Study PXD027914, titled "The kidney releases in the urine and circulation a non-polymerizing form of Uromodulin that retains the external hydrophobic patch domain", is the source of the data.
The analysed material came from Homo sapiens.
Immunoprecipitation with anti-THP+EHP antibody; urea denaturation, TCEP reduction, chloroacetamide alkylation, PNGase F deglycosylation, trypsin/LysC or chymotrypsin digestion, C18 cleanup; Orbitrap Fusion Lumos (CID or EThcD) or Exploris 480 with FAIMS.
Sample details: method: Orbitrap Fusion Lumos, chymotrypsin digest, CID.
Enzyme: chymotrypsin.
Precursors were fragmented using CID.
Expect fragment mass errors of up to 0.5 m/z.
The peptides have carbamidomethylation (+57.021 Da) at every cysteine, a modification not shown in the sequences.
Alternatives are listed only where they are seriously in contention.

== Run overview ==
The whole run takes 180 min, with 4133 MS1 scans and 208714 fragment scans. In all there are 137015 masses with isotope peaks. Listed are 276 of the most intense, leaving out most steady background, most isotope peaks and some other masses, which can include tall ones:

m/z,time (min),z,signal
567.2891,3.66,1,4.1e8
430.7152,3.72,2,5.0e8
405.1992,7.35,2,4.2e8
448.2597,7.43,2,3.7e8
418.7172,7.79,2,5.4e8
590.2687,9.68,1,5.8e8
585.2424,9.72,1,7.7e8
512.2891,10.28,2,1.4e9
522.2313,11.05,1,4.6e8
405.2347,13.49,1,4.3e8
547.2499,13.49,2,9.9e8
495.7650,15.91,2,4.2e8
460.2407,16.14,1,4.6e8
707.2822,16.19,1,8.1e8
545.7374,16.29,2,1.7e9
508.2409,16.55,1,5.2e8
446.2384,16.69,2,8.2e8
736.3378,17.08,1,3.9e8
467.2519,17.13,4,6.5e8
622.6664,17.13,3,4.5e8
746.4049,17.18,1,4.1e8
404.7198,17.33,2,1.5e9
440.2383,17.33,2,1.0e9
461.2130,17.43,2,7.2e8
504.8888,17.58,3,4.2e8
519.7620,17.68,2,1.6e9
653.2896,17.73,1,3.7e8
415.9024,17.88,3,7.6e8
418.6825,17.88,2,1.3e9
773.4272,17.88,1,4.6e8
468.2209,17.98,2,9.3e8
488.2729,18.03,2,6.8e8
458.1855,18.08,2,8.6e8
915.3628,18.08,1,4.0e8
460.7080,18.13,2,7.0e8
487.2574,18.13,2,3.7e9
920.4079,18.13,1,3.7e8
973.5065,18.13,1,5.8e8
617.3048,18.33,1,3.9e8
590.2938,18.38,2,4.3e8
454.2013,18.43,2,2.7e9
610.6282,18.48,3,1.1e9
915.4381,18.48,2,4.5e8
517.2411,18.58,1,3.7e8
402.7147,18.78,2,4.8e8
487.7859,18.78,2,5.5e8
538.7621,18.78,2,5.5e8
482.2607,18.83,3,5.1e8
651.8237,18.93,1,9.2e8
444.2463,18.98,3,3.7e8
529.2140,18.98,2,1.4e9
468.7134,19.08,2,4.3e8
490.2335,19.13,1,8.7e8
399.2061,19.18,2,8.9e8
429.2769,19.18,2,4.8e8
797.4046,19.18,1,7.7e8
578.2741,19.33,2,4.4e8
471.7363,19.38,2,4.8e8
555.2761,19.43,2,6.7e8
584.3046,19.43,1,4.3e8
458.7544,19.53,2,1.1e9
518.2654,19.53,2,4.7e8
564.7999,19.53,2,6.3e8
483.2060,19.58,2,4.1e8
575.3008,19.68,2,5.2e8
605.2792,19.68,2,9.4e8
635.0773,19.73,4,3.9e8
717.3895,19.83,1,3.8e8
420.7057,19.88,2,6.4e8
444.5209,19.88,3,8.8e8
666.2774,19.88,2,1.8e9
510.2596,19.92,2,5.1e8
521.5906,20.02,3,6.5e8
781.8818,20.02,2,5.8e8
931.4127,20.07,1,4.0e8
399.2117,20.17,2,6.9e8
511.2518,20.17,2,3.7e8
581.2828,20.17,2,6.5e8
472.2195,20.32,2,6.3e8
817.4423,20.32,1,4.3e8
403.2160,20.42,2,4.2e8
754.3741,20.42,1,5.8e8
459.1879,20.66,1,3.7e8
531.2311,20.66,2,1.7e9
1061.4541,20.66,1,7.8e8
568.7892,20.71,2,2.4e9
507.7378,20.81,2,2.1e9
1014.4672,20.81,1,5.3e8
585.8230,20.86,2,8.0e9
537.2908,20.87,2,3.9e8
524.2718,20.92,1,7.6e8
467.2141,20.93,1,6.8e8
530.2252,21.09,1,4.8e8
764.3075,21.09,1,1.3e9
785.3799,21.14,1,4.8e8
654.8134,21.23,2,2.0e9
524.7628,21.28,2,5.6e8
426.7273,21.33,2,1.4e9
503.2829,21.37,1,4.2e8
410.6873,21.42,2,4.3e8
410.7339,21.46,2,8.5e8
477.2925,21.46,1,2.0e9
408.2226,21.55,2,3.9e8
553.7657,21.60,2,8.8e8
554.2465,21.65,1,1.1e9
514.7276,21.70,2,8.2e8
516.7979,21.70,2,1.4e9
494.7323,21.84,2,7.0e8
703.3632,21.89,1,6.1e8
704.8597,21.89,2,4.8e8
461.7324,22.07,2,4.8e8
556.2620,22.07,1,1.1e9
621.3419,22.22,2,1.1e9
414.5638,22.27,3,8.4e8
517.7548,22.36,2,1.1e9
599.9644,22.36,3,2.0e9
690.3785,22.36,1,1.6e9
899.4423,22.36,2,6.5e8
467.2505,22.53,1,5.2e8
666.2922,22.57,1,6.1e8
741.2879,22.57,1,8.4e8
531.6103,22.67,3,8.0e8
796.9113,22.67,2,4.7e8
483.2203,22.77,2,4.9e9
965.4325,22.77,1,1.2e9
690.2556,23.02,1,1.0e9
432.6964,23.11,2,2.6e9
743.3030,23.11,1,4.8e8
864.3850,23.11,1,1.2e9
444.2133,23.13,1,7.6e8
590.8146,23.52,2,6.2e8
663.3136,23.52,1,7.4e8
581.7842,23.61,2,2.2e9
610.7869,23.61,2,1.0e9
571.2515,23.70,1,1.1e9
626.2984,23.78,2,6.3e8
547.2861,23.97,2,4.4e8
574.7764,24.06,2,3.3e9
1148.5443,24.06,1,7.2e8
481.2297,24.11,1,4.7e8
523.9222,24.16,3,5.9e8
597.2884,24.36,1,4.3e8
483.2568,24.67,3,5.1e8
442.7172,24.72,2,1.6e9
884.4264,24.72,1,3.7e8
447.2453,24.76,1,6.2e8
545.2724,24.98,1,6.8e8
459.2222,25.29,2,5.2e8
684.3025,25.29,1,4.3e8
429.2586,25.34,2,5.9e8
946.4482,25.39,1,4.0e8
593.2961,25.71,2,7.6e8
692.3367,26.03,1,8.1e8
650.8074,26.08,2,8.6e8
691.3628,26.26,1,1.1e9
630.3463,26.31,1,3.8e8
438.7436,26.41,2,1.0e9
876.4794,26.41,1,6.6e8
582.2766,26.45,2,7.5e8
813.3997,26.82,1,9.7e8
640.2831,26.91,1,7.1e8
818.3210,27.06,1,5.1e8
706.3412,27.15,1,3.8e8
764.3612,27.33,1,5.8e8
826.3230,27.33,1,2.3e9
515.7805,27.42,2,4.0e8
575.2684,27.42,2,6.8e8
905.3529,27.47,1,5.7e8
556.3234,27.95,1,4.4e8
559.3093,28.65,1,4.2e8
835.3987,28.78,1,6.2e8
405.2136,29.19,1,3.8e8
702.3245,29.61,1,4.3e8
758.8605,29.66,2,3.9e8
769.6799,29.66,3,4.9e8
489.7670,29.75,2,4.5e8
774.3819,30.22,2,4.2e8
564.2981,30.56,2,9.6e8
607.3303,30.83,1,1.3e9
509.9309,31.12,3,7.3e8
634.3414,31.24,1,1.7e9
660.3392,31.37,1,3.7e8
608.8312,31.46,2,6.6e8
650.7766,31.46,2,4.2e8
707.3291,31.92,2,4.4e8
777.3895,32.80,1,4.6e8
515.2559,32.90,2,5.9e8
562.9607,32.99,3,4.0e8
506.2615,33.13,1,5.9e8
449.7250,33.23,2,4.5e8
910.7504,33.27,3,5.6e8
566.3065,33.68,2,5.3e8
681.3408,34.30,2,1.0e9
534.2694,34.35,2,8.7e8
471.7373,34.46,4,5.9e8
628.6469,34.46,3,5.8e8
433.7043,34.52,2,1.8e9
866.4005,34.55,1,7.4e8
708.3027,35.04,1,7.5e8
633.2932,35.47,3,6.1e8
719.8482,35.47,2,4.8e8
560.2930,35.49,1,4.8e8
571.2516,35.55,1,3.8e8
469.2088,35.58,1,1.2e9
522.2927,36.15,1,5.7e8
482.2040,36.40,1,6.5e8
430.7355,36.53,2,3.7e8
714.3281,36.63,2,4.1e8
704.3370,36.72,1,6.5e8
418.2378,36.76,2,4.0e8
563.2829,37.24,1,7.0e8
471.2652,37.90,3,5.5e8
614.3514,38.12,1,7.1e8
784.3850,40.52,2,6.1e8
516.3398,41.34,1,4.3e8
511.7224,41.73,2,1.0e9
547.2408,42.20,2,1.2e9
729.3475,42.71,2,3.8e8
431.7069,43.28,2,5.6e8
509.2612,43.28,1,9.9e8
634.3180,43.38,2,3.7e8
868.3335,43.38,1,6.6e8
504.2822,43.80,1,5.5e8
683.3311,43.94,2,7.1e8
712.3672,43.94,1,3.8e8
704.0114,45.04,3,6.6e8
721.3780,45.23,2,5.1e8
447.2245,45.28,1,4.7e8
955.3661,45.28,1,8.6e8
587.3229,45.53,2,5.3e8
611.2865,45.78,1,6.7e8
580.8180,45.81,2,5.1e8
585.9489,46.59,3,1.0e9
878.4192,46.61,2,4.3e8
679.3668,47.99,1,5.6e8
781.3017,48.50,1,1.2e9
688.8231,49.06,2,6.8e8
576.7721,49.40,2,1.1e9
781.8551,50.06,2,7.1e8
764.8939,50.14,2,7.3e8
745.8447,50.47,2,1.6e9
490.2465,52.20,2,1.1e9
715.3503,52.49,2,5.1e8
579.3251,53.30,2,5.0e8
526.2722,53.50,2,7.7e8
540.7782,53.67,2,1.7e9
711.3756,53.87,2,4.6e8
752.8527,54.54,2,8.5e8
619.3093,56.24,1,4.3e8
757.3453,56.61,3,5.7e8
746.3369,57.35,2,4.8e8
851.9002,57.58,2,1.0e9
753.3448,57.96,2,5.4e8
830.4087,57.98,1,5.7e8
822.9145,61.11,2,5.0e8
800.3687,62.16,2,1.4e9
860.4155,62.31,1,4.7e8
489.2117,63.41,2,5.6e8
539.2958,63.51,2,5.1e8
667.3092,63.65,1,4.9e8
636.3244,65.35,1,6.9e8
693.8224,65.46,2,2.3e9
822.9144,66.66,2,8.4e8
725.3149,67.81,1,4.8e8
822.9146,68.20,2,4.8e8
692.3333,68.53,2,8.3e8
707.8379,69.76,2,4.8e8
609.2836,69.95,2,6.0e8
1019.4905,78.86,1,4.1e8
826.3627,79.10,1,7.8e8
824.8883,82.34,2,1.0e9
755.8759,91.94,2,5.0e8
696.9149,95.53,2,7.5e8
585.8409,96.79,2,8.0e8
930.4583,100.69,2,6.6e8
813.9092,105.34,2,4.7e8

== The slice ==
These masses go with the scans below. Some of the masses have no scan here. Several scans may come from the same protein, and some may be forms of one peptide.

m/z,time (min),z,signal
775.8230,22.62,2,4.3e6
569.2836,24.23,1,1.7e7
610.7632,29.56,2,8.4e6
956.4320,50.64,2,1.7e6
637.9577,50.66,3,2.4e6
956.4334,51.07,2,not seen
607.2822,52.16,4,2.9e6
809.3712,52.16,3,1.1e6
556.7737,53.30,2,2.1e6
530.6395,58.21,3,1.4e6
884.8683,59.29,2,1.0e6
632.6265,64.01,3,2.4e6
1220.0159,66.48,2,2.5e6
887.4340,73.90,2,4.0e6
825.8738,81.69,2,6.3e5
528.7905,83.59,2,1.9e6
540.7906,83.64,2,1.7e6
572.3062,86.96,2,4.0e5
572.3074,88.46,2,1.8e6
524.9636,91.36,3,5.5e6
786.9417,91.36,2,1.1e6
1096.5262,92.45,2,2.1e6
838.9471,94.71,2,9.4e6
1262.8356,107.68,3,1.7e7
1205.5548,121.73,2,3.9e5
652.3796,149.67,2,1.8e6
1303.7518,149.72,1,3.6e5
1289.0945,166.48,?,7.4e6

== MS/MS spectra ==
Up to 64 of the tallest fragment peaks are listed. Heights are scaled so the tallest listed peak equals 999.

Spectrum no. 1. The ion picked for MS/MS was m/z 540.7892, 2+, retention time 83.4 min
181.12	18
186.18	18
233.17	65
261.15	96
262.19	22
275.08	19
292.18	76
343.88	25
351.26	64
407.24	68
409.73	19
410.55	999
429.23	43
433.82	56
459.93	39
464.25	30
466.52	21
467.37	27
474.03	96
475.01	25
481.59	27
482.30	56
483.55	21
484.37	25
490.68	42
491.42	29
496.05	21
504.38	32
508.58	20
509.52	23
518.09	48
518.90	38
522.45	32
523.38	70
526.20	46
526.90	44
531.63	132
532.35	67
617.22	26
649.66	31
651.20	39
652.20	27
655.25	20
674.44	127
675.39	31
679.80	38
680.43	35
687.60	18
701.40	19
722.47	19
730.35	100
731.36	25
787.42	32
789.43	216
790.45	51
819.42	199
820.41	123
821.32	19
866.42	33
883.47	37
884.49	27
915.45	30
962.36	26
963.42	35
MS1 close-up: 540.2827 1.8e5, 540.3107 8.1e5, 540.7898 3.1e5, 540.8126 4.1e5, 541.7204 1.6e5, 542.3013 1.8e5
Labelled peaks: 351.26 [y3+ +GKF]; 464.25 [y4+ +L]; 674.44 [y6+ +PL]; 789.43 [y7+ +D]; 292.18 [b2+ +YQ]; 407.24 [b3+ +D]; 504.38 [b4+ +P]; 730.35 [b6+ +LL]; 787.42 [b7+ +G]; 915.45 [b8+ +K]; 531.63 [prec-H2O++]; 675.39 [y6+ M+1]; 731.36 [b6+ M+1]; 790.45 [y7+ M+1]
Potential peptides:
- YQDPLLGKF (confidence 99%)

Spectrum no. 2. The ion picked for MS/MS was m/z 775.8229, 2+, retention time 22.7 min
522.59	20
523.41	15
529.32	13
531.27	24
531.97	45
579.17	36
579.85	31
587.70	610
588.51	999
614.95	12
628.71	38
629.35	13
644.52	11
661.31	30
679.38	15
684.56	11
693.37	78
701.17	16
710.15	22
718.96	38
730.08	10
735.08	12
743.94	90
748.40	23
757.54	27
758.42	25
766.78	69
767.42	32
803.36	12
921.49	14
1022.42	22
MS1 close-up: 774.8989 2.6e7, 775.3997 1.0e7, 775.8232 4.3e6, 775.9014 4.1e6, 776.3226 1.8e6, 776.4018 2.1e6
Labelled peaks: -
Potential peptides: no confident match

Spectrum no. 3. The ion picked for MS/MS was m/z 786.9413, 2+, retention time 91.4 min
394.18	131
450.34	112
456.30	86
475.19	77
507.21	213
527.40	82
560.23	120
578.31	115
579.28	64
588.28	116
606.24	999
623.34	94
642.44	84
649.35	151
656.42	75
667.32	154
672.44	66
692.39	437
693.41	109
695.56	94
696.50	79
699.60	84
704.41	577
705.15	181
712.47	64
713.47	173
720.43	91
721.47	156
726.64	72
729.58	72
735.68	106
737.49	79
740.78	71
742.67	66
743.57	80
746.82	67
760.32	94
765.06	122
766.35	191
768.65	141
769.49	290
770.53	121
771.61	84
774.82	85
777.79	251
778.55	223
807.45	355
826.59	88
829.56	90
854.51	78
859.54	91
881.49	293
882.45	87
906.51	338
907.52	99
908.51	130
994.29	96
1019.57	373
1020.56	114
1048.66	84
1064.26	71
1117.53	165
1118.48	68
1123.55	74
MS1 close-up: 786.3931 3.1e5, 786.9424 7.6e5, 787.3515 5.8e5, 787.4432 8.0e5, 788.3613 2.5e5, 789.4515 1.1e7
Labelled peaks: 450.34 [y3+ +RKF]; 579.28 [y4+ +E]; 692.39 [y5+ +L]; 807.45 [y6+ +D]; 906.51 [y7+ +V]; 1019.57 [y8+ +L]; 667.32 [b6+]; 766.35 [b7+ +V]; 881.49 [b8+ +D]; 1123.55 [b10+ +LE]; 704.41 [b12++ +RK]; 649.35 [b6-H2O+]; 777.79 [prec-H2O++]; 693.41 [y5+ M+1]; 882.45 [b8+ M+1]; 907.52 [y7+ M+1]; 1020.56 [y8+ M+1]
Potential peptides:
- [Gln->pyro-Glu]-QLNSKLVDLERKF (confidence 99%)

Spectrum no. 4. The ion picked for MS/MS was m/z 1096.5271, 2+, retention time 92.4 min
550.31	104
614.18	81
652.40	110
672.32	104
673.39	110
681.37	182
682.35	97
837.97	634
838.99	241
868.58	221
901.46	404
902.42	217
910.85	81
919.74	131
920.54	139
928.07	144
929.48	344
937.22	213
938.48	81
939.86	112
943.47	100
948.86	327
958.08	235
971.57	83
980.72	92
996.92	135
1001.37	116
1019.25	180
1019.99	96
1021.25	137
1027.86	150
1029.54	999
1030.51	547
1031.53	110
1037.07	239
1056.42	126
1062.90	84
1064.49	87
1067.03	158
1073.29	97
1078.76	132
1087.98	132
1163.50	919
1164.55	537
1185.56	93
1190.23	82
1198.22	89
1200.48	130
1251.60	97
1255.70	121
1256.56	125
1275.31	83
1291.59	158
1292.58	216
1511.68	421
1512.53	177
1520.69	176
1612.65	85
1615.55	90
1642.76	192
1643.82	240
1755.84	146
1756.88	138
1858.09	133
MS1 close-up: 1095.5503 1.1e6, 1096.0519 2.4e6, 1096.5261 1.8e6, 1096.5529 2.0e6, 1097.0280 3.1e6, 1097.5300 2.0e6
Labelled peaks: 550.31 [y5+]; 1163.50 [y11+]; 1291.59 [y12+ +Q]; 1520.69 [y14+ +TQ]; 672.32 [b5+]; 901.46 [b7+ +TQ]; 1029.54 [b8+ +Q]; 1255.70 [b10+ +PE]; 1642.76 [b14+]; 1755.84 [b15+ +L]; 1511.68 [b13-H2O+]; 902.42 [b7+ M+1]; 1030.51 [b8+ M+1]; 1164.55 [y11+ M+1]; 1512.53 [b13-H2O+ M+1]; 1643.82 [b14+ M+1]; 1756.88 [b15+ M+1]
Potential peptides:
- TVRWETQQPECGGILTGPY (confidence 90%)

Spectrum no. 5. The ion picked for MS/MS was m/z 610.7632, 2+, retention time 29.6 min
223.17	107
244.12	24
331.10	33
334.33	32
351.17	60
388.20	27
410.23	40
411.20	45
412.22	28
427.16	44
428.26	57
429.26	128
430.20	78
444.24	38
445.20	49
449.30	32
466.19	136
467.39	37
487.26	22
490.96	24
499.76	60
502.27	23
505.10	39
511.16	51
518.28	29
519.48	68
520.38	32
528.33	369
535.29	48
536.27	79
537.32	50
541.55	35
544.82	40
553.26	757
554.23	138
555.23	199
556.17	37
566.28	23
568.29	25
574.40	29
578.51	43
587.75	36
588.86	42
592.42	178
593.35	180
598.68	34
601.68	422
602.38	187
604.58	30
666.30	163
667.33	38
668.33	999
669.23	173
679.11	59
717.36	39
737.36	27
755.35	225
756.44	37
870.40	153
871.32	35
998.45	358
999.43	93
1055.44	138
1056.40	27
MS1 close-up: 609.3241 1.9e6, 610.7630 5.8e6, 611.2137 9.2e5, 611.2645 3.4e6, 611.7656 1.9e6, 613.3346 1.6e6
Labelled peaks: 223.17 [y2+ +GF]; 351.17 [y3+ +Q]; 466.19 [y4+ +D]; 553.26 [y5+ +S]; 666.30 [y6+ +I]; 427.16 [b4+]; 555.23 [b5+ +Q]; 668.33 [b6+ +I]; 755.35 [b7+ +S]; 870.40 [b8+ +D]; 998.45 [b9+ +Q]; 1055.44 [b10+ +G]; 528.33 [b10++]; 535.29 [y5-H2O+]; 536.27 [y5-NH3+]; 737.36 [b7-H2O+]; 601.68 [prec-H2O++]; 554.23 [y5+ M+1]; 556.17 [b5+ M+1]; 667.33 [y6+ M+1]; 669.23 [b6+ M+1]; 756.44 [b7+ M+1]; 871.32 [b8+ M+1]; 999.43 [b9+ M+1]; 1056.40 [b10+ M+1]
Potential peptides:
- HSDSQISDQGF (confidence 99%)

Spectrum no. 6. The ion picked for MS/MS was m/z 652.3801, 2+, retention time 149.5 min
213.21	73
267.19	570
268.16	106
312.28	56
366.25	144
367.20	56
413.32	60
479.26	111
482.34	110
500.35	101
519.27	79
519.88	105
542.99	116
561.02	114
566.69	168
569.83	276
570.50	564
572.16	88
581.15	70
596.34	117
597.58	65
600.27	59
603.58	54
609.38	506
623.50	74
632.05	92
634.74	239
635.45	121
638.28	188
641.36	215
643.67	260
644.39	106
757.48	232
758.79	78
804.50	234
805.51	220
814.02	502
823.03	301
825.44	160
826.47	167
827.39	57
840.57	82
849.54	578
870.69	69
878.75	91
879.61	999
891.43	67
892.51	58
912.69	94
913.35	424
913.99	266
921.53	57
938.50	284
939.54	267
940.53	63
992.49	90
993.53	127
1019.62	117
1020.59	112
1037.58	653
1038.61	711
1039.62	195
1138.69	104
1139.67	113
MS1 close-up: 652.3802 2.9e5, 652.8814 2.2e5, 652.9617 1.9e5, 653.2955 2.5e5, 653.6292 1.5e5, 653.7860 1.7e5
Labelled peaks: 267.19 [y2+ +TF]; 366.25 [y3+ +V]; 479.26 [y4+ +L]; 804.50 [y7+ +PDL]; 891.43 [y8+ +S]; 992.49 [y9+ +T]; 213.21 [b2+ +IV]; 312.28 [b3+ +V]; 413.32 [b4+ +T]; 500.35 [b5+ +S]; 825.44 [b8+ +PDL]; 938.50 [b9+ +L]; 1037.58 [b10+ +V]; 1138.69 [b11+ +T]; 482.34 [b5-H2O+]; 921.53 [b9-NH3+]; 1019.62 [b10-H2O+]
Potential peptides:
- IVVTSPDLLVTF (confidence 99%)

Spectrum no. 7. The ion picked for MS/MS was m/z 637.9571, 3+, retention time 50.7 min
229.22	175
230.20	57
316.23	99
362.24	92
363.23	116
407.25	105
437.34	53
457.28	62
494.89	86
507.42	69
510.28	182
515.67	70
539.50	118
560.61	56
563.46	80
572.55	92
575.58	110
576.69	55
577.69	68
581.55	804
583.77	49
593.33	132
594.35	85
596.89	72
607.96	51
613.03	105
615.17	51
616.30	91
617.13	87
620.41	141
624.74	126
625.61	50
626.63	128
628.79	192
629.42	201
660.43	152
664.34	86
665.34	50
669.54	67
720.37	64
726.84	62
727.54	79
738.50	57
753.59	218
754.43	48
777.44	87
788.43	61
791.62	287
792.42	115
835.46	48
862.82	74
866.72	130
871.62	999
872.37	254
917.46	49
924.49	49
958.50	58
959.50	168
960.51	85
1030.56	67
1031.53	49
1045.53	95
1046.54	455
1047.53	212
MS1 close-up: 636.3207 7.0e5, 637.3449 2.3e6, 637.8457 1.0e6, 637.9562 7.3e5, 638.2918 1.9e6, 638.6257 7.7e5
Labelled peaks: 407.25 [y3+ +PKY]; 593.33 [y5+ +GE]; 664.34 [y6+ +A]; 539.50 [y9++ +REQ]; 613.03 [y10++ +M[Oxidation]]; 669.54 [y11++ +L]; 726.84 [y12++ +D]; 791.62 [y13++ +E]; 871.62 [y14++ +C]; 581.55 [y14+++]; 835.46 [b7+]; 624.74 [b10++ +REQ]; 753.59 [b13++ +AGE]
Potential peptides:
- GICEDLM[Oxidation]REQAGEPKY (confidence 99%)

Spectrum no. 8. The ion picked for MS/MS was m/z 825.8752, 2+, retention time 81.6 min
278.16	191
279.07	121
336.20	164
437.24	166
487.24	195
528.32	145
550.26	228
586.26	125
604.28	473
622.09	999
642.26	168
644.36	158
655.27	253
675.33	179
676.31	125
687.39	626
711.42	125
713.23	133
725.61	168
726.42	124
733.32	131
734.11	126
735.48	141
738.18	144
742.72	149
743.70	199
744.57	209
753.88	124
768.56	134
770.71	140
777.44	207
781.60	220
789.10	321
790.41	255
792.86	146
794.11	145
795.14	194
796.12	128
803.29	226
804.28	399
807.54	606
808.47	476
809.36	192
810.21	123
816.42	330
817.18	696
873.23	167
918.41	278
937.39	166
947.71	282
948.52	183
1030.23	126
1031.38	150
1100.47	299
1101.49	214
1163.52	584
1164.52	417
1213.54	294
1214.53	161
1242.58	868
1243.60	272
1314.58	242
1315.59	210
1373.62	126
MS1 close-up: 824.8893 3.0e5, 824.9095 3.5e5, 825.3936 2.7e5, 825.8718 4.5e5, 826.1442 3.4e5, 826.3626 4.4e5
Labelled peaks: 279.07 [y2+ +PY]; 336.20 [y3+ +G]; 437.24 [y4+ +T]; 550.26 [y5+ +L]; 777.44 [y8+ +GGI]; 937.39 [y9+ +C]; 1163.52 [y11+ +PE]; 487.24 [b4+]; 713.23 [b6+ +PE]; 873.23 [b7+ +C]; 1100.47 [b10+ +GGI]; 1213.54 [b11+ +L]; 1314.58 [b12+ +T]; 816.42 [prec-H2O++]; 817.18 [prec-NH3++]; 1101.49 [b10+ M+1]; 1164.52 [y11+ M+1]; 1214.53 [b11+ M+1]; 1315.59 [b12+ M+1]
Potential peptides:
- ETQQPECGGILTGPY isolated at M+1 (confidence 90%)

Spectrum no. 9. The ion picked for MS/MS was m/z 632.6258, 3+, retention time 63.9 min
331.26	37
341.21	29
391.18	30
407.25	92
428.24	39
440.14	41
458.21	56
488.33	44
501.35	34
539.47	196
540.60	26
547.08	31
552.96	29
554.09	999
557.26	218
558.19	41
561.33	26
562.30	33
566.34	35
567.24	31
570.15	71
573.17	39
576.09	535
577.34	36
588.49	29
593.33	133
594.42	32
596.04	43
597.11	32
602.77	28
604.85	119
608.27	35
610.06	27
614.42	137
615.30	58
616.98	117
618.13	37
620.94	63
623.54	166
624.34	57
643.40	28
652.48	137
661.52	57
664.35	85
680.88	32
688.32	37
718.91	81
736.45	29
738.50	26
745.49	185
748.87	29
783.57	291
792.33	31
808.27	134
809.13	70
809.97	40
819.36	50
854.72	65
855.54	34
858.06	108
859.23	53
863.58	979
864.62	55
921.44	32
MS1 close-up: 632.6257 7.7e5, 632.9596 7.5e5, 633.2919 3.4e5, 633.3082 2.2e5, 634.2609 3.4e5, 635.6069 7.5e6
Compared with scan 7, the neutral mass is about 15.99 Da lighter. Recurring here: that scan's y3+, y5+, y6+ and y9++. Moved by the same mass, divided by the ion's charge: that scan's b7+ to 819.36, b10++ to 616.98, b13++ to 745.49, y10++ to 604.85, y12++ to 718.91.
Labelled peaks: 407.25 [y3+ +PKY]; 593.33 [y5+ +GE]; 664.35 [y6+ +A]; 792.33 [y7+ +Q]; 921.44 [y8+ +E]; 539.47 [y9++ +R]; 604.85 [y10++ +M]; 718.91 [y12++ +DL]; 783.57 [y13++ +E]; 863.58 [y14++ +C]; 576.09 [y14+++]; 331.26 [b3+ +GIC]; 688.32 [b6+ +EDL]; 819.36 [b7+ +M]; 616.98 [b10++ +REQ]; 745.49 [b13++ +AGE]; 858.06 [b15++ +PK]; 557.26 [b5-H2O+]; 652.48 [b11++ or y11-H2O++]; 558.19 [b5-H2O+ M+1]; 594.42 [y5+ M+1]
Potential peptides:
- GICEDLMREQAGEPKY (confidence 99%)

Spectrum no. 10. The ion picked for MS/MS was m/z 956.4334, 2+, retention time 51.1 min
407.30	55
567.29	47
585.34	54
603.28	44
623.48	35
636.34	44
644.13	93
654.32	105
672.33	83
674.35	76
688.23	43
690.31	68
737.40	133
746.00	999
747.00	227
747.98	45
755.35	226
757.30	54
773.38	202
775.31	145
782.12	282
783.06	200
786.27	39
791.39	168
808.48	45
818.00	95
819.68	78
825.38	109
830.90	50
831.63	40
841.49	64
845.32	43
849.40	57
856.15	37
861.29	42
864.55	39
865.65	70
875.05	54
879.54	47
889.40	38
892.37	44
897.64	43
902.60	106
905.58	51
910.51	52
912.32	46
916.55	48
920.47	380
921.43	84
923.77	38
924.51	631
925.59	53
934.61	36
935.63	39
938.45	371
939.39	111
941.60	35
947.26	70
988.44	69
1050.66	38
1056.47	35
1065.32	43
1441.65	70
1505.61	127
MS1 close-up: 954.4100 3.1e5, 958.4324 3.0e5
Labelled peaks: 407.30 [y3+ +PKY]; 791.39 [y13++]; 688.23 [b6+]; 1505.61 [b13+]; 775.31 [y7-NH3+]
Potential peptides:
- GICEDLM[Oxidation]REQAGEPKY (confidence 45%)

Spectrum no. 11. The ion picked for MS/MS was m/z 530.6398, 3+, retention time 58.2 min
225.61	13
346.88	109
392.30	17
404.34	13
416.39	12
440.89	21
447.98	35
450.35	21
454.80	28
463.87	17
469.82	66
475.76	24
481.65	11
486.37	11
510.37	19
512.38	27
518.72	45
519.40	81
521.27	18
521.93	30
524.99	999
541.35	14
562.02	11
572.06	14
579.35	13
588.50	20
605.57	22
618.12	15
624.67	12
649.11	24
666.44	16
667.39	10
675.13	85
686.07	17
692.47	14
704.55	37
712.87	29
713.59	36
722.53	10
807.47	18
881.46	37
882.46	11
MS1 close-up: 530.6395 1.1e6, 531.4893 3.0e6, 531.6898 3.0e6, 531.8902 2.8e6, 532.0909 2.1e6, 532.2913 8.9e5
Labelled peaks: 346.88 [y5++]; 675.13 [y11++]; 649.11 [b11++]; 712.87 [b12++ +K]; 881.46 [b8-NH3+]; 440.89 [b8-H2O++]; 524.99 [prec-H2O+++]; 882.46 [b8-NH3+ M+1]
Potential peptides:
- QLNSKLVDLERKF (confidence 99%)

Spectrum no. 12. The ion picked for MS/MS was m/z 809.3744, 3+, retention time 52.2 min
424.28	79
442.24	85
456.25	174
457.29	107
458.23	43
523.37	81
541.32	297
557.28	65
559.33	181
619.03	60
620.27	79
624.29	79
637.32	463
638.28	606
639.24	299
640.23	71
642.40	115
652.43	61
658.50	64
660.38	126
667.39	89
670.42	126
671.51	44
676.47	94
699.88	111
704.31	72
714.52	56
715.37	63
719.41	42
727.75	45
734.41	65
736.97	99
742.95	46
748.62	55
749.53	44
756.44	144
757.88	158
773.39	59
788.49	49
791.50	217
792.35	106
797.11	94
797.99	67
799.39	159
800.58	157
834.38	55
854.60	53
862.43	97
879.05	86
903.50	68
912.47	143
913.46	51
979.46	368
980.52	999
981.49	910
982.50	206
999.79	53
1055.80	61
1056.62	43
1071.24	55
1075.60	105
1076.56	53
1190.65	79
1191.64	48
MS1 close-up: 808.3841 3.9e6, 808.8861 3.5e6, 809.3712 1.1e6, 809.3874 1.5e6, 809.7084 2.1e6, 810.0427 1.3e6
Labelled peaks: 557.28 [y5+]; 670.42 [y6+ +I]; 799.39 [y7+ +E]; 912.47 [y8+ +L]; 1075.60 [y9+ +Y]; 1190.65 [y10+ +D]; 797.11 [y13++ +CNK]; 854.60 [y14++ +D]; 980.52 [y16++ +HD]; 699.88 [y17+++ +H]; 719.41 [b6+]; 834.38 [b7+ +D]; 619.03 [b10++ +CNK]; 676.47 [b11++ +D]; 757.88 [b12++ +Y]; 879.05 [b14++ +LE]; 1071.24 [b17++ +IRD]; 652.43 [y6-H2O+]; 667.39 [b11-H2O++]; 671.51 [y6+ M+1]; 913.46 [y8+ M+1]; 1076.56 [y9+ M+1]; 1191.64 [y10+ M+1]
Potential peptides:
- SLEHHDDCNKDYLEIRDGPL (confidence 99%)

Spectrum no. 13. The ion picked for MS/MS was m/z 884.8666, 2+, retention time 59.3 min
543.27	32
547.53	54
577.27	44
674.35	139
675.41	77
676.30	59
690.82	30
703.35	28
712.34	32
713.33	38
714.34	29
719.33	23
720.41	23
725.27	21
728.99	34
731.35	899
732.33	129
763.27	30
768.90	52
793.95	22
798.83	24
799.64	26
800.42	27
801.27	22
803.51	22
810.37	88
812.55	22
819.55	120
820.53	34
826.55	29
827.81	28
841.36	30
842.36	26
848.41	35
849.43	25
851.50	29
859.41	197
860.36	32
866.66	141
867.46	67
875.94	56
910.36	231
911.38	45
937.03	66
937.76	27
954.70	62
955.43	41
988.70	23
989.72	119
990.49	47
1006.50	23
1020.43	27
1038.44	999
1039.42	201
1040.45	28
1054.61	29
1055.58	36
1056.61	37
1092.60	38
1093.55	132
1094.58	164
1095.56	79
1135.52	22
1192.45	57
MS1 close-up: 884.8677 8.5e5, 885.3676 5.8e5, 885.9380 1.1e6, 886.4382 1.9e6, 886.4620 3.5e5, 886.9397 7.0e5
Labelled peaks: 577.27 [y5+]; 731.35 [y7+ +PG]; 859.41 [y8+ +Q]; 1006.50 [y9+ +F]; 1093.55 [y10+ +S]; 676.30 [b5+]; 763.27 [b6+ +S]; 910.36 [b7+ +F]; 1038.44 [b8+ +Q]; 1135.52 [b9+ +P]; 1192.45 [b10+ +G]; 819.55 [b14++]; 713.33 [y7-H2O+]; 841.36 [y8-H2O+]; 1020.43 [b8-H2O+]; 810.37 [b14-H2O++]; 732.33 [y7+ M+1]; 860.36 [y8+ M+1]; 911.38 [b7+ M+1]; 1039.42 [b8+ M+1]
Potential peptides:
- DRDECSFQPGPCSTL (confidence 99%)

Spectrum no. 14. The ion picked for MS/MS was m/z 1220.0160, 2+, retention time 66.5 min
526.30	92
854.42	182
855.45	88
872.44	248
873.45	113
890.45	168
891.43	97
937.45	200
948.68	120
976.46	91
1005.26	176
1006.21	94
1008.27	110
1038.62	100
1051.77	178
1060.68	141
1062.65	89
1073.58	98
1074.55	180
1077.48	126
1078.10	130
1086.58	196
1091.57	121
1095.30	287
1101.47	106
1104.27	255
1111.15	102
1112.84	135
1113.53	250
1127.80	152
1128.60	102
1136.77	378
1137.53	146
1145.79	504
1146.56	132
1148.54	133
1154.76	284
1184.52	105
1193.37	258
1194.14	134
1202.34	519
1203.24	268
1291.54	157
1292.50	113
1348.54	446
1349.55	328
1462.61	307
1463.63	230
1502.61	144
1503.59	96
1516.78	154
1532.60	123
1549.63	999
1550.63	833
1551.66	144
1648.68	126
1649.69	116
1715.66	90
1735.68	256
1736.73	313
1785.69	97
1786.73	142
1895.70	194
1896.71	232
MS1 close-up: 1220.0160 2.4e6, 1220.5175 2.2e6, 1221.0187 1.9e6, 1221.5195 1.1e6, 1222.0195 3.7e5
Labelled peaks: 937.45 [y9+]; 1291.54 [y12+ +GCH]; 1348.54 [y13+ +G]; 1462.61 [y14+ +N]; 1549.63 [y15+ +S]; 1648.68 [y16+ +V]; 1735.68 [y17+ +S]; 1895.70 [y18+ +C]; 948.68 [y18++]; 1062.65 [y20++ +DI]; 890.45 [b8+]; 1091.57 [b10+ +SN]; 1148.54 [b11+ +G]; 1502.61 [b14+ +GCH]; 1785.69 [b17+ +PDA]; 1060.68 [b20++ +SCS]; 1532.60 [y15-NH3+]; 526.30 [b5-H2O+]; 872.44 [b8-H2O+]; 1073.58 [b10-H2O+]; 1074.55 [y10+ or b10-NH3+]; 873.45 [b8-H2O+ M+1]; 891.43 [b8+ M+1]; 1292.50 [y12+ M+1]; 1349.55 [y13+ M+1]; 1463.63 [y14+ M+1]; 1503.59 [b14+ M+1]; 1550.63 [y15+ M+1]; 1649.69 [y16+ M+1]; 1736.73 [y17+ M+1]; 1896.71 [y18+ M+1]
Potential peptides:
- TLTDICSVSNGGCHPDASCSSTL (confidence 99%)

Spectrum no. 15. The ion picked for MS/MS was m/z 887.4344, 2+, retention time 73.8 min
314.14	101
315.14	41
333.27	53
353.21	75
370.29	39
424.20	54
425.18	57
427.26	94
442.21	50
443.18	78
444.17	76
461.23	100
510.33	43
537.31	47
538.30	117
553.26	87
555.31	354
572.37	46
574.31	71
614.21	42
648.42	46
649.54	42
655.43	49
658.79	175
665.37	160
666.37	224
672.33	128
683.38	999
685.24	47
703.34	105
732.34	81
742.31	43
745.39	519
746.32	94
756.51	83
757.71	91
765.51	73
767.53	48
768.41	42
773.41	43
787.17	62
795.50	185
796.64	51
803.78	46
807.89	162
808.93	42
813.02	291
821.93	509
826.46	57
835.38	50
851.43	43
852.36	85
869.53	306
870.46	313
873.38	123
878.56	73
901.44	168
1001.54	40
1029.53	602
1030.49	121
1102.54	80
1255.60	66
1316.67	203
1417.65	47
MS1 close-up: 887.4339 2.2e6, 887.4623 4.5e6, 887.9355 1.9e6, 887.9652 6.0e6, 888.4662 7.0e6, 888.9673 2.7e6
Compared with scan 4, this peptide measures about 418.19 Da lighter. Shared peaks include that scan's b5+, b7+, b8+ and b10+. Shifted by that mass: that scan's y11+ to 745.39 (y7+ here), y12+ to 873.38 (y8+ here), y14+ to 1102.54 (y10+ here).
Labelled peaks: 648.42 [y6+]; 745.39 [y7+ +P]; 873.38 [y8+ +Q]; 1102.54 [y10+ +TQ]; 1417.65 [y12+ +WE]; 672.33 [b5+]; 773.41 [b6+ +T]; 901.44 [b7+ +Q]; 1029.53 [b8+ +Q]; 1255.60 [b10+ +PE]; 821.93 [b14++]; 655.43 [b5-NH3+]; 813.02 [b14-H2O++]; 756.51 [b13-H2O++ or b6-NH3+]; 878.56 [prec-H2O++]; 746.32 [y7+ M+1]; 1030.49 [b8+ M+1]
Potential peptides:
- TVRWETQQPECGGIL (confidence 99%)

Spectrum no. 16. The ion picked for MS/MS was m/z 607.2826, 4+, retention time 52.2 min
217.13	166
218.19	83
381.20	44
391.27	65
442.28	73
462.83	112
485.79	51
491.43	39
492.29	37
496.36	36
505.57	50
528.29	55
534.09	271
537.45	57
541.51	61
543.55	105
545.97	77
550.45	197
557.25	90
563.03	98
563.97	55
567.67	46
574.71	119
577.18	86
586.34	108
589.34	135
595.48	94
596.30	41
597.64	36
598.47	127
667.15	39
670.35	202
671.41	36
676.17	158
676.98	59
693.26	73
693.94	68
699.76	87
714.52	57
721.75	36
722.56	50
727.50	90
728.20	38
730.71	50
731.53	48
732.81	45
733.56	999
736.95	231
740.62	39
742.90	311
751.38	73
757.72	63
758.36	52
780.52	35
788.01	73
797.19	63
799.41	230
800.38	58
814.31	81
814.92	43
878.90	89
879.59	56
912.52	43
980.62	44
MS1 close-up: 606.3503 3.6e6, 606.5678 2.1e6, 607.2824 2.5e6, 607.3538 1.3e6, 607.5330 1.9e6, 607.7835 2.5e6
The same neutral mass as scan 12, in a different charge state and at about the same time. Recurring here: scan 12's b12++, b14++, y5+, y6+, y7+, y8+, y16++ and y17+++.
Labelled peaks: 557.25 [y5+]; 670.35 [y6+ +I]; 799.41 [y7+ +E]; 912.52 [y8+ +L]; 980.62 [y16++]; 699.76 [y17+++ +H]; 742.90 [y18+++ +E]; 757.72 [b12++]; 814.31 [b13++ +L]; 543.55 [b13+++]; 878.90 [b14++ +E]; 733.56 [b18+++]; 586.34 [b5-H2O+ or b14+++]; 676.17 [b11++ or b16+++]; 671.41 [y6+ M+1]; 800.38 [y7+ M+1]
Potential peptides:
- SLEHHDDCNKDYLEIRDGPL (confidence 98%)

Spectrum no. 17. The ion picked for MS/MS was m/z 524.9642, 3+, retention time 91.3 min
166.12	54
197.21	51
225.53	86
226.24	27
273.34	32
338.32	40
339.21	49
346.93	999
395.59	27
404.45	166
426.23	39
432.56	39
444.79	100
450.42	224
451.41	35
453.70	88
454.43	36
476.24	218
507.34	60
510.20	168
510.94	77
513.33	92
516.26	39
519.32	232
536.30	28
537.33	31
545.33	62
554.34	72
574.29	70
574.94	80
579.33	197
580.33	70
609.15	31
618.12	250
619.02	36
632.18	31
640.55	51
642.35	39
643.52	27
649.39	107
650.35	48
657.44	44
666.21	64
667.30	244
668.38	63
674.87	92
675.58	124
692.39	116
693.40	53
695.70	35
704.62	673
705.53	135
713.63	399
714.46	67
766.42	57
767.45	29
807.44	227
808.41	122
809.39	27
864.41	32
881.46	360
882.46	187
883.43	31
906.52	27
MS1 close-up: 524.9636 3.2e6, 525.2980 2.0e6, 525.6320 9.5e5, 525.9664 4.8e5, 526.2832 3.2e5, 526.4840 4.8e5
The same neutral mass as scan 3, in a different charge state and at about the same time. Recurring here: scan 3's b6+, b7+, b8+, b12++, y4+, y5+, y6+ and y7+.
Labelled peaks: 166.12 [y1+ +F]; 579.33 [y4+ +ERK]; 692.39 [y5+ +L]; 346.93 [y5++]; 807.44 [y6+ +D]; 404.45 [y6++]; 906.52 [y7+ +V]; 453.70 [y7++]; 510.20 [y8++ +L]; 618.12 [y10++ +SK]; 674.87 [y11++ +N]; 339.21 [b3+ +[Gln->pyro-Glu]-QLN]; 426.23 [b4+ +S]; 554.34 [b5+ +K]; 667.30 [b6+ +L]; 766.42 [b7+ +V]; 881.46 [b8+ +D]; 640.55 [b11++ +LER]; 704.62 [b12++ +K]; 536.30 [b5-H2O+]; 649.39 [b6-H2O+]; 864.41 [b8-NH3+]; 197.21 [a2+]; 450.42 [y3+ or y11+++]; 519.32 [prec-H2O+++]; 580.33 [y4+ M+1]; 668.38 [b6+ M+1]; 693.40 [y5+ M+1]; 767.45 [b7+ M+1]; 808.41 [y6+ M+1]; 882.46 [b8+ M+1]
Potential peptides:
- [Gln->pyro-Glu]-QLNSKLVDLERKF (confidence 99%)

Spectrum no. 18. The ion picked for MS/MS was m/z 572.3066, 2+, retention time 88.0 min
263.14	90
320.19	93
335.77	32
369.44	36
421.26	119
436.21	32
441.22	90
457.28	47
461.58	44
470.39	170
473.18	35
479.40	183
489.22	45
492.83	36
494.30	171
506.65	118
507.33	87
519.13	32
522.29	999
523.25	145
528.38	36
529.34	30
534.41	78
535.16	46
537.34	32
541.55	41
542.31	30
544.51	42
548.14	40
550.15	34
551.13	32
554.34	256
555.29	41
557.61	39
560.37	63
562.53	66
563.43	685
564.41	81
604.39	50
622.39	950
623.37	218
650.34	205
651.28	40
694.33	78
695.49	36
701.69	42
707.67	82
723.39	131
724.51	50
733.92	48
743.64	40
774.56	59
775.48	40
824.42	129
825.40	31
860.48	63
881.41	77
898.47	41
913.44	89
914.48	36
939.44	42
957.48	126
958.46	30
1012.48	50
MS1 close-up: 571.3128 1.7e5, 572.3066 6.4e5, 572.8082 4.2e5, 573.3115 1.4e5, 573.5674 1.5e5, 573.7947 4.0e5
Labelled peaks: 263.14 [y2+ +PF]; 320.19 [y3+ +G]; 421.26 [y4+ +T]; 522.29 [y5+ +T]; 650.34 [y6+ +Q]; 860.48 [y8+ +PL]; 957.48 [y9+ +P]; 494.30 [b5+]; 622.39 [b6+ +Q]; 723.39 [b7+ +T]; 824.42 [b8+ +T]; 881.41 [b9+ +G]; 939.44 [y9-H2O+]; 604.39 [b6-H2O+]; 563.43 [prec-H2O++]; 523.25 [y5+ M+1]; 623.37 [b6+ M+1]; 651.28 [y6+ M+1]; 724.51 [b7+ M+1]; 825.40 [b8+ M+1]; 958.46 [y9+ M+1]
Potential peptides:
- SVPPLQTTGPF (confidence 99%)

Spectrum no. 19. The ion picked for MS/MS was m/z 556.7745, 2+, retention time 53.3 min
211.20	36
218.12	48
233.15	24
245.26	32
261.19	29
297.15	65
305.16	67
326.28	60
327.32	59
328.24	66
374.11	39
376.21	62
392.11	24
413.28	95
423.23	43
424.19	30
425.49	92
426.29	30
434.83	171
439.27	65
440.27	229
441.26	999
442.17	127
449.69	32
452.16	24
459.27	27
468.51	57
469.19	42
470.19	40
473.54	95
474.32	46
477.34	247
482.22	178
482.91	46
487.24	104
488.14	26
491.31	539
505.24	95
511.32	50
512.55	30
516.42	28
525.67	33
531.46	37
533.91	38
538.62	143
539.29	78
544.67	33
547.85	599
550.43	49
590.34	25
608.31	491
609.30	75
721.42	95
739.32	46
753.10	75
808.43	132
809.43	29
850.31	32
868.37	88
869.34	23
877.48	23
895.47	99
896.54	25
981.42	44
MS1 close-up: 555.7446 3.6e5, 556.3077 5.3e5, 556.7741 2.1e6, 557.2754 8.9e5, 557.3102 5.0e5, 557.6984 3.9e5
Labelled peaks: 245.26 [y2+ +LL]; 511.32 [y4+ +HE]; 608.31 [y5+ +P]; 721.42 [y6+ +L]; 808.43 [y7+ +S]; 895.47 [y8+ +S]; 218.12 [b2+ +CG]; 305.16 [b3+ +S]; 392.11 [b4+ +S]; 505.24 [b5+ +L]; 739.32 [b7+ +PH]; 868.37 [b8+ +E]; 434.83 [b8++]; 981.42 [b9+ +L]; 491.31 [b9++]; 590.34 [y5-H2O+]; 877.48 [y8-H2O+]; 487.24 [b5-H2O+]; 850.31 [b8-H2O+]; 547.85 [prec-H2O++]; 488.14 [b5-H2O+ M+1]; 609.30 [y5+ M+1]; 809.43 [y7+ M+1]; 869.34 [b8+ M+1]; 896.54 [y8+ M+1]
Potential peptides:
- CGSSLPHELL (confidence 99%)

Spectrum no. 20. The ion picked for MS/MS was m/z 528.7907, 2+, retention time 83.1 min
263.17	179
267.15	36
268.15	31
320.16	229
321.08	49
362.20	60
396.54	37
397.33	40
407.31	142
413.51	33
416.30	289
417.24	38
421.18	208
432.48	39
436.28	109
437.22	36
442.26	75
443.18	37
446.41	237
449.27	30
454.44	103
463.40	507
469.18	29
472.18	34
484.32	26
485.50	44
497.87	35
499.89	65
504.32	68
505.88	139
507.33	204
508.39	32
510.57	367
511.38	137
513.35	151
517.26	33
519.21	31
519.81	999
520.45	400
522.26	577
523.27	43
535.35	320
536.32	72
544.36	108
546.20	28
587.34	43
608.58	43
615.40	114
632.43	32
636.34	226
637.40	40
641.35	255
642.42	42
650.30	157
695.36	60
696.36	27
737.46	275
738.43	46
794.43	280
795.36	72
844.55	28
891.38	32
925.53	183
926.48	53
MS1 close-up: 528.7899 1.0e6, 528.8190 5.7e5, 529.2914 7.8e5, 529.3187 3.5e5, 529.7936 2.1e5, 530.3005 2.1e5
Relative to scan 18, this peptide measures about 87.03 Da lighter. Recurring here: scan 18's y2+, y3+, y4+, y5+ and y6+. Shifted by that mass: that scan's b5+ to 407.31 (b4+ here), b6+ to 535.35 (b5+ here), b7+ to 636.34 (b6+ here), b8+ to 737.46 (b7+ here), b9+ to 794.43 (b8+ here).
Labelled peaks: 263.17 [y2+ +PF]; 320.16 [y3+ +G]; 421.18 [y4+ +T]; 522.26 [y5+ +T]; 650.30 [y6+ +Q]; 407.31 [b4+]; 535.35 [b5+ +Q]; 636.34 [b6+ +T]; 737.46 [b7+ +T]; 794.43 [b8+ +G]; 504.32 [y5-H2O+]; 517.26 [b5-H2O+]; 507.33 [a5+]; 519.81 [prec-H2O++]; 523.27 [y5+ M+1]; 536.32 [b5+ M+1]; 637.40 [b6+ M+1]; 738.43 [b7+ M+1]; 795.36 [b8+ M+1]
Potential peptides:
- VPPLQTTGPF (confidence 99%)

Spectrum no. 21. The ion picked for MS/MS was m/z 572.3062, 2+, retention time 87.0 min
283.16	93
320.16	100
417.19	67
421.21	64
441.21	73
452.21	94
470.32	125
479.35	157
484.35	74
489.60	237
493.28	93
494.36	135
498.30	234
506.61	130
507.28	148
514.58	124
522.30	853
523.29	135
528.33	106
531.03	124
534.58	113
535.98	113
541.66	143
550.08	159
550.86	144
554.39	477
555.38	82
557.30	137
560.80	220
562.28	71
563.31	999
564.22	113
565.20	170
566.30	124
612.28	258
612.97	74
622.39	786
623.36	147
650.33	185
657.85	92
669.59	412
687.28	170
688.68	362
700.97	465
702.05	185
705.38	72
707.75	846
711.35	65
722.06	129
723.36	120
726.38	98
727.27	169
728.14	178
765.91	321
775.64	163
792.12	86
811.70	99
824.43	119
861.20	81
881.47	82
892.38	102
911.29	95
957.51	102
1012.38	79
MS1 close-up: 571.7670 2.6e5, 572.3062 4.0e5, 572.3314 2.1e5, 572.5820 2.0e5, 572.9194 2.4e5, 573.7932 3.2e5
Same precursor as scan 18. Shared peaks include that scan's b7+, b8+, b9+, y3+, y4+, y5+, y6+ and y9+.
Labelled peaks: 320.16 [y3+ +GPF]; 421.21 [y4+ +T]; 522.30 [y5+ +T]; 650.33 [y6+ +Q]; 957.51 [y9+ +PPL]; 494.36 [b5+]; 622.39 [b6+ +Q]; 723.36 [b7+ +T]; 824.43 [b8+ +T]; 881.47 [b9+ +G]; 705.38 [b7-H2O+]; 563.31 [prec-H2O++]; 523.29 [y5+ M+1]; 623.36 [b6+ M+1]
Potential peptides:
- SVPPLQTTGPF (confidence 99%)

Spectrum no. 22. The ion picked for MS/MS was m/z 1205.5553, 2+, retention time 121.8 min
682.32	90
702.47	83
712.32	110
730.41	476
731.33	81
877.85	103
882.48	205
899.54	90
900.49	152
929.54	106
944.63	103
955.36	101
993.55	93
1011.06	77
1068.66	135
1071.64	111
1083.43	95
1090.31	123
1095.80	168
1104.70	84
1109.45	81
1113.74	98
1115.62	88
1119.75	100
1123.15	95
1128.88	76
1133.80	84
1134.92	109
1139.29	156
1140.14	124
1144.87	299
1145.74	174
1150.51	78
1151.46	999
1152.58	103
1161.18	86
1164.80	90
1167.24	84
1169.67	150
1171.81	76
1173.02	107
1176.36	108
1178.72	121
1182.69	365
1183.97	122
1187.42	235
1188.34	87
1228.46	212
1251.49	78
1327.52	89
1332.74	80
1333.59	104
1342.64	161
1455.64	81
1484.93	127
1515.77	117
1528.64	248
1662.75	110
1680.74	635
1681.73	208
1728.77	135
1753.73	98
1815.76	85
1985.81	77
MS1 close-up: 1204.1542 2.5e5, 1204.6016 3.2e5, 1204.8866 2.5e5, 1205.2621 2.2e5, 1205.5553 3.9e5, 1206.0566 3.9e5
Labelled peaks: 682.32 [y7+]; 882.48 [y9+ +SL]; 1068.66 [y11+ +GE]; 1228.46 [y12+ +C]; 1327.52 [y13+ +V]; 1455.64 [y14+ +Q]; 1680.74 [y16+ +PQ]; 730.41 [b7+]; 955.36 [b9+ +PQ]; 1083.43 [b10+ +Q]; 1182.69 [b11+ +V]; 1342.64 [b12+ +C]; 1528.64 [b14+ +GE]; 1728.77 [b16+ +SL]; 1815.76 [b17+ +S]; 1985.81 [b19+ +GI]; 993.55 [y10-H2O+]; 1662.75 [y16-H2O+]; 712.32 [b7-H2O+]; 702.47 [a7+]; 731.33 [b7+ M+1]; 1681.73 [y16+ M+1]
Potential peptides:
- TGALCQVPQQVCGESLSGIN[Deamidated]GSF (confidence 85%)

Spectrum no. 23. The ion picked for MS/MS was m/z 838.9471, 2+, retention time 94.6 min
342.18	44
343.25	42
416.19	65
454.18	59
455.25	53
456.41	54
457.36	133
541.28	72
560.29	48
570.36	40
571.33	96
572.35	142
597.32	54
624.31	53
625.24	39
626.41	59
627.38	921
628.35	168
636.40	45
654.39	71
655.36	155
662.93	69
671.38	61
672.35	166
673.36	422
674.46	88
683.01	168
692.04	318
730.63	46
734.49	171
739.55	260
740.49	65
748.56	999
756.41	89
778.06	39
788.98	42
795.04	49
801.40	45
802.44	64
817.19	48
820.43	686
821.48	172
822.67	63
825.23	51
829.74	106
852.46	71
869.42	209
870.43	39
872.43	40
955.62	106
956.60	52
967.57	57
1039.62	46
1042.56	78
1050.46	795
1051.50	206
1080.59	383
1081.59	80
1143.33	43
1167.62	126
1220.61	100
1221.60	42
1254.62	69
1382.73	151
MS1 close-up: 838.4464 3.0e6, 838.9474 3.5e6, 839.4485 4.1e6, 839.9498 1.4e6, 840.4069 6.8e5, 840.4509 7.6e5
Labelled peaks: 597.32 [y5+]; 1050.46 [y9+]; 1220.61 [y11+ +GL]; 457.36 [b5+]; 627.38 [b7+ +GL]; 852.46 [b9+ +PQ]; 967.57 [b10+ +N[Deamidated]]; 1080.59 [b11+ +I]; 1167.62 [b12+ +S]; 1254.62 [b13+ +S]; 1382.73 [b14+ +Q]; 692.04 [b14++]; 748.56 [b15++ +I]; 739.55 [b15-H2O++]; 829.74 [prec-H2O++]; 628.35 [b7+ M+1]; 1051.50 [y9+ M+1]; 1081.59 [b11+ M+1]; 1221.60 [y11+ M+1]
Potential peptides:
- KGSAIGLPQN[Deamidated]ISSQIY (confidence 98%)

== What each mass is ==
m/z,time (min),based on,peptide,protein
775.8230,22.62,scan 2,unknown,-
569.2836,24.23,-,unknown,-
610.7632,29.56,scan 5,HSDSQISDQGF,CUBN
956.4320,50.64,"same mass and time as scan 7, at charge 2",GICEDLM[Oxidation]REQAGEPKY,CUBN
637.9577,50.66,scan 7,GICEDLM[Oxidation]REQAGEPKY,CUBN
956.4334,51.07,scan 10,GICEDLM[Oxidation]REQAGEPKY (only a guess),"CUBN, if the peptide is right"
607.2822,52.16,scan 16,SLEHHDDCNKDYLEIRDGPL,CUBN
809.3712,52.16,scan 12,SLEHHDDCNKDYLEIRDGPL,CUBN
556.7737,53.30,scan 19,CGSSLPHELL,CUBN
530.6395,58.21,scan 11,QLNSKLVDLERKF,CUBN
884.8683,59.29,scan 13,DRDECSFQPGPCSTL,CUBN
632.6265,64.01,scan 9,GICEDLMREQAGEPKY,CUBN
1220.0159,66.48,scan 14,TLTDICSVSNGGCHPDASCSSTL,CUBN
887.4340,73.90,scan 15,TVRWETQQPECGGIL,CUBN
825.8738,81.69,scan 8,ETQQPECGGILTGPY isolated at M+1,CUBN
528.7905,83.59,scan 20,VPPLQTTGPF,CUBN
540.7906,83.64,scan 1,YQDPLLGKF,CUBN
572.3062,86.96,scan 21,SVPPLQTTGPF,CUBN
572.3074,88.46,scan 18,SVPPLQTTGPF,CUBN
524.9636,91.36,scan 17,[Gln->pyro-Glu]-QLNSKLVDLERKF,CUBN
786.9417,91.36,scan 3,[Gln->pyro-Glu]-QLNSKLVDLERKF,CUBN
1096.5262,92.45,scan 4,TVRWETQQPECGGILTGPY,CUBN
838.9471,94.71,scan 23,KGSAIGLPQN[Deamidated]ISSQIY,CUBN
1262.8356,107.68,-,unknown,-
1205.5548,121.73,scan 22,TGALCQVPQQVCGESLSGIN[Deamidated]GSF,CUBN
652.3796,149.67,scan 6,IVVTSPDLLVTF,CUBN
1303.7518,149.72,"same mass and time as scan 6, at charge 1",IVVTSPDLLVTF,CUBN
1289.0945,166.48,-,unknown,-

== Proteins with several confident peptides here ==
- Scans 1, 3, 4, 5, 6, 7, 8, 9, 11, 12, 13, 14, 15, 16, 17, 18, 19, 20, 21, 22 and 23: 16 peptides of Cubilin (CUBN, O60494). These scans cover residues 96-124, 228-243, 263-277, 348-370, 463-485, 549-558, 580-598, 619-630, 636-664, 669-679 and 685-695 of its 3623 residues. Scan 10 may belong here too.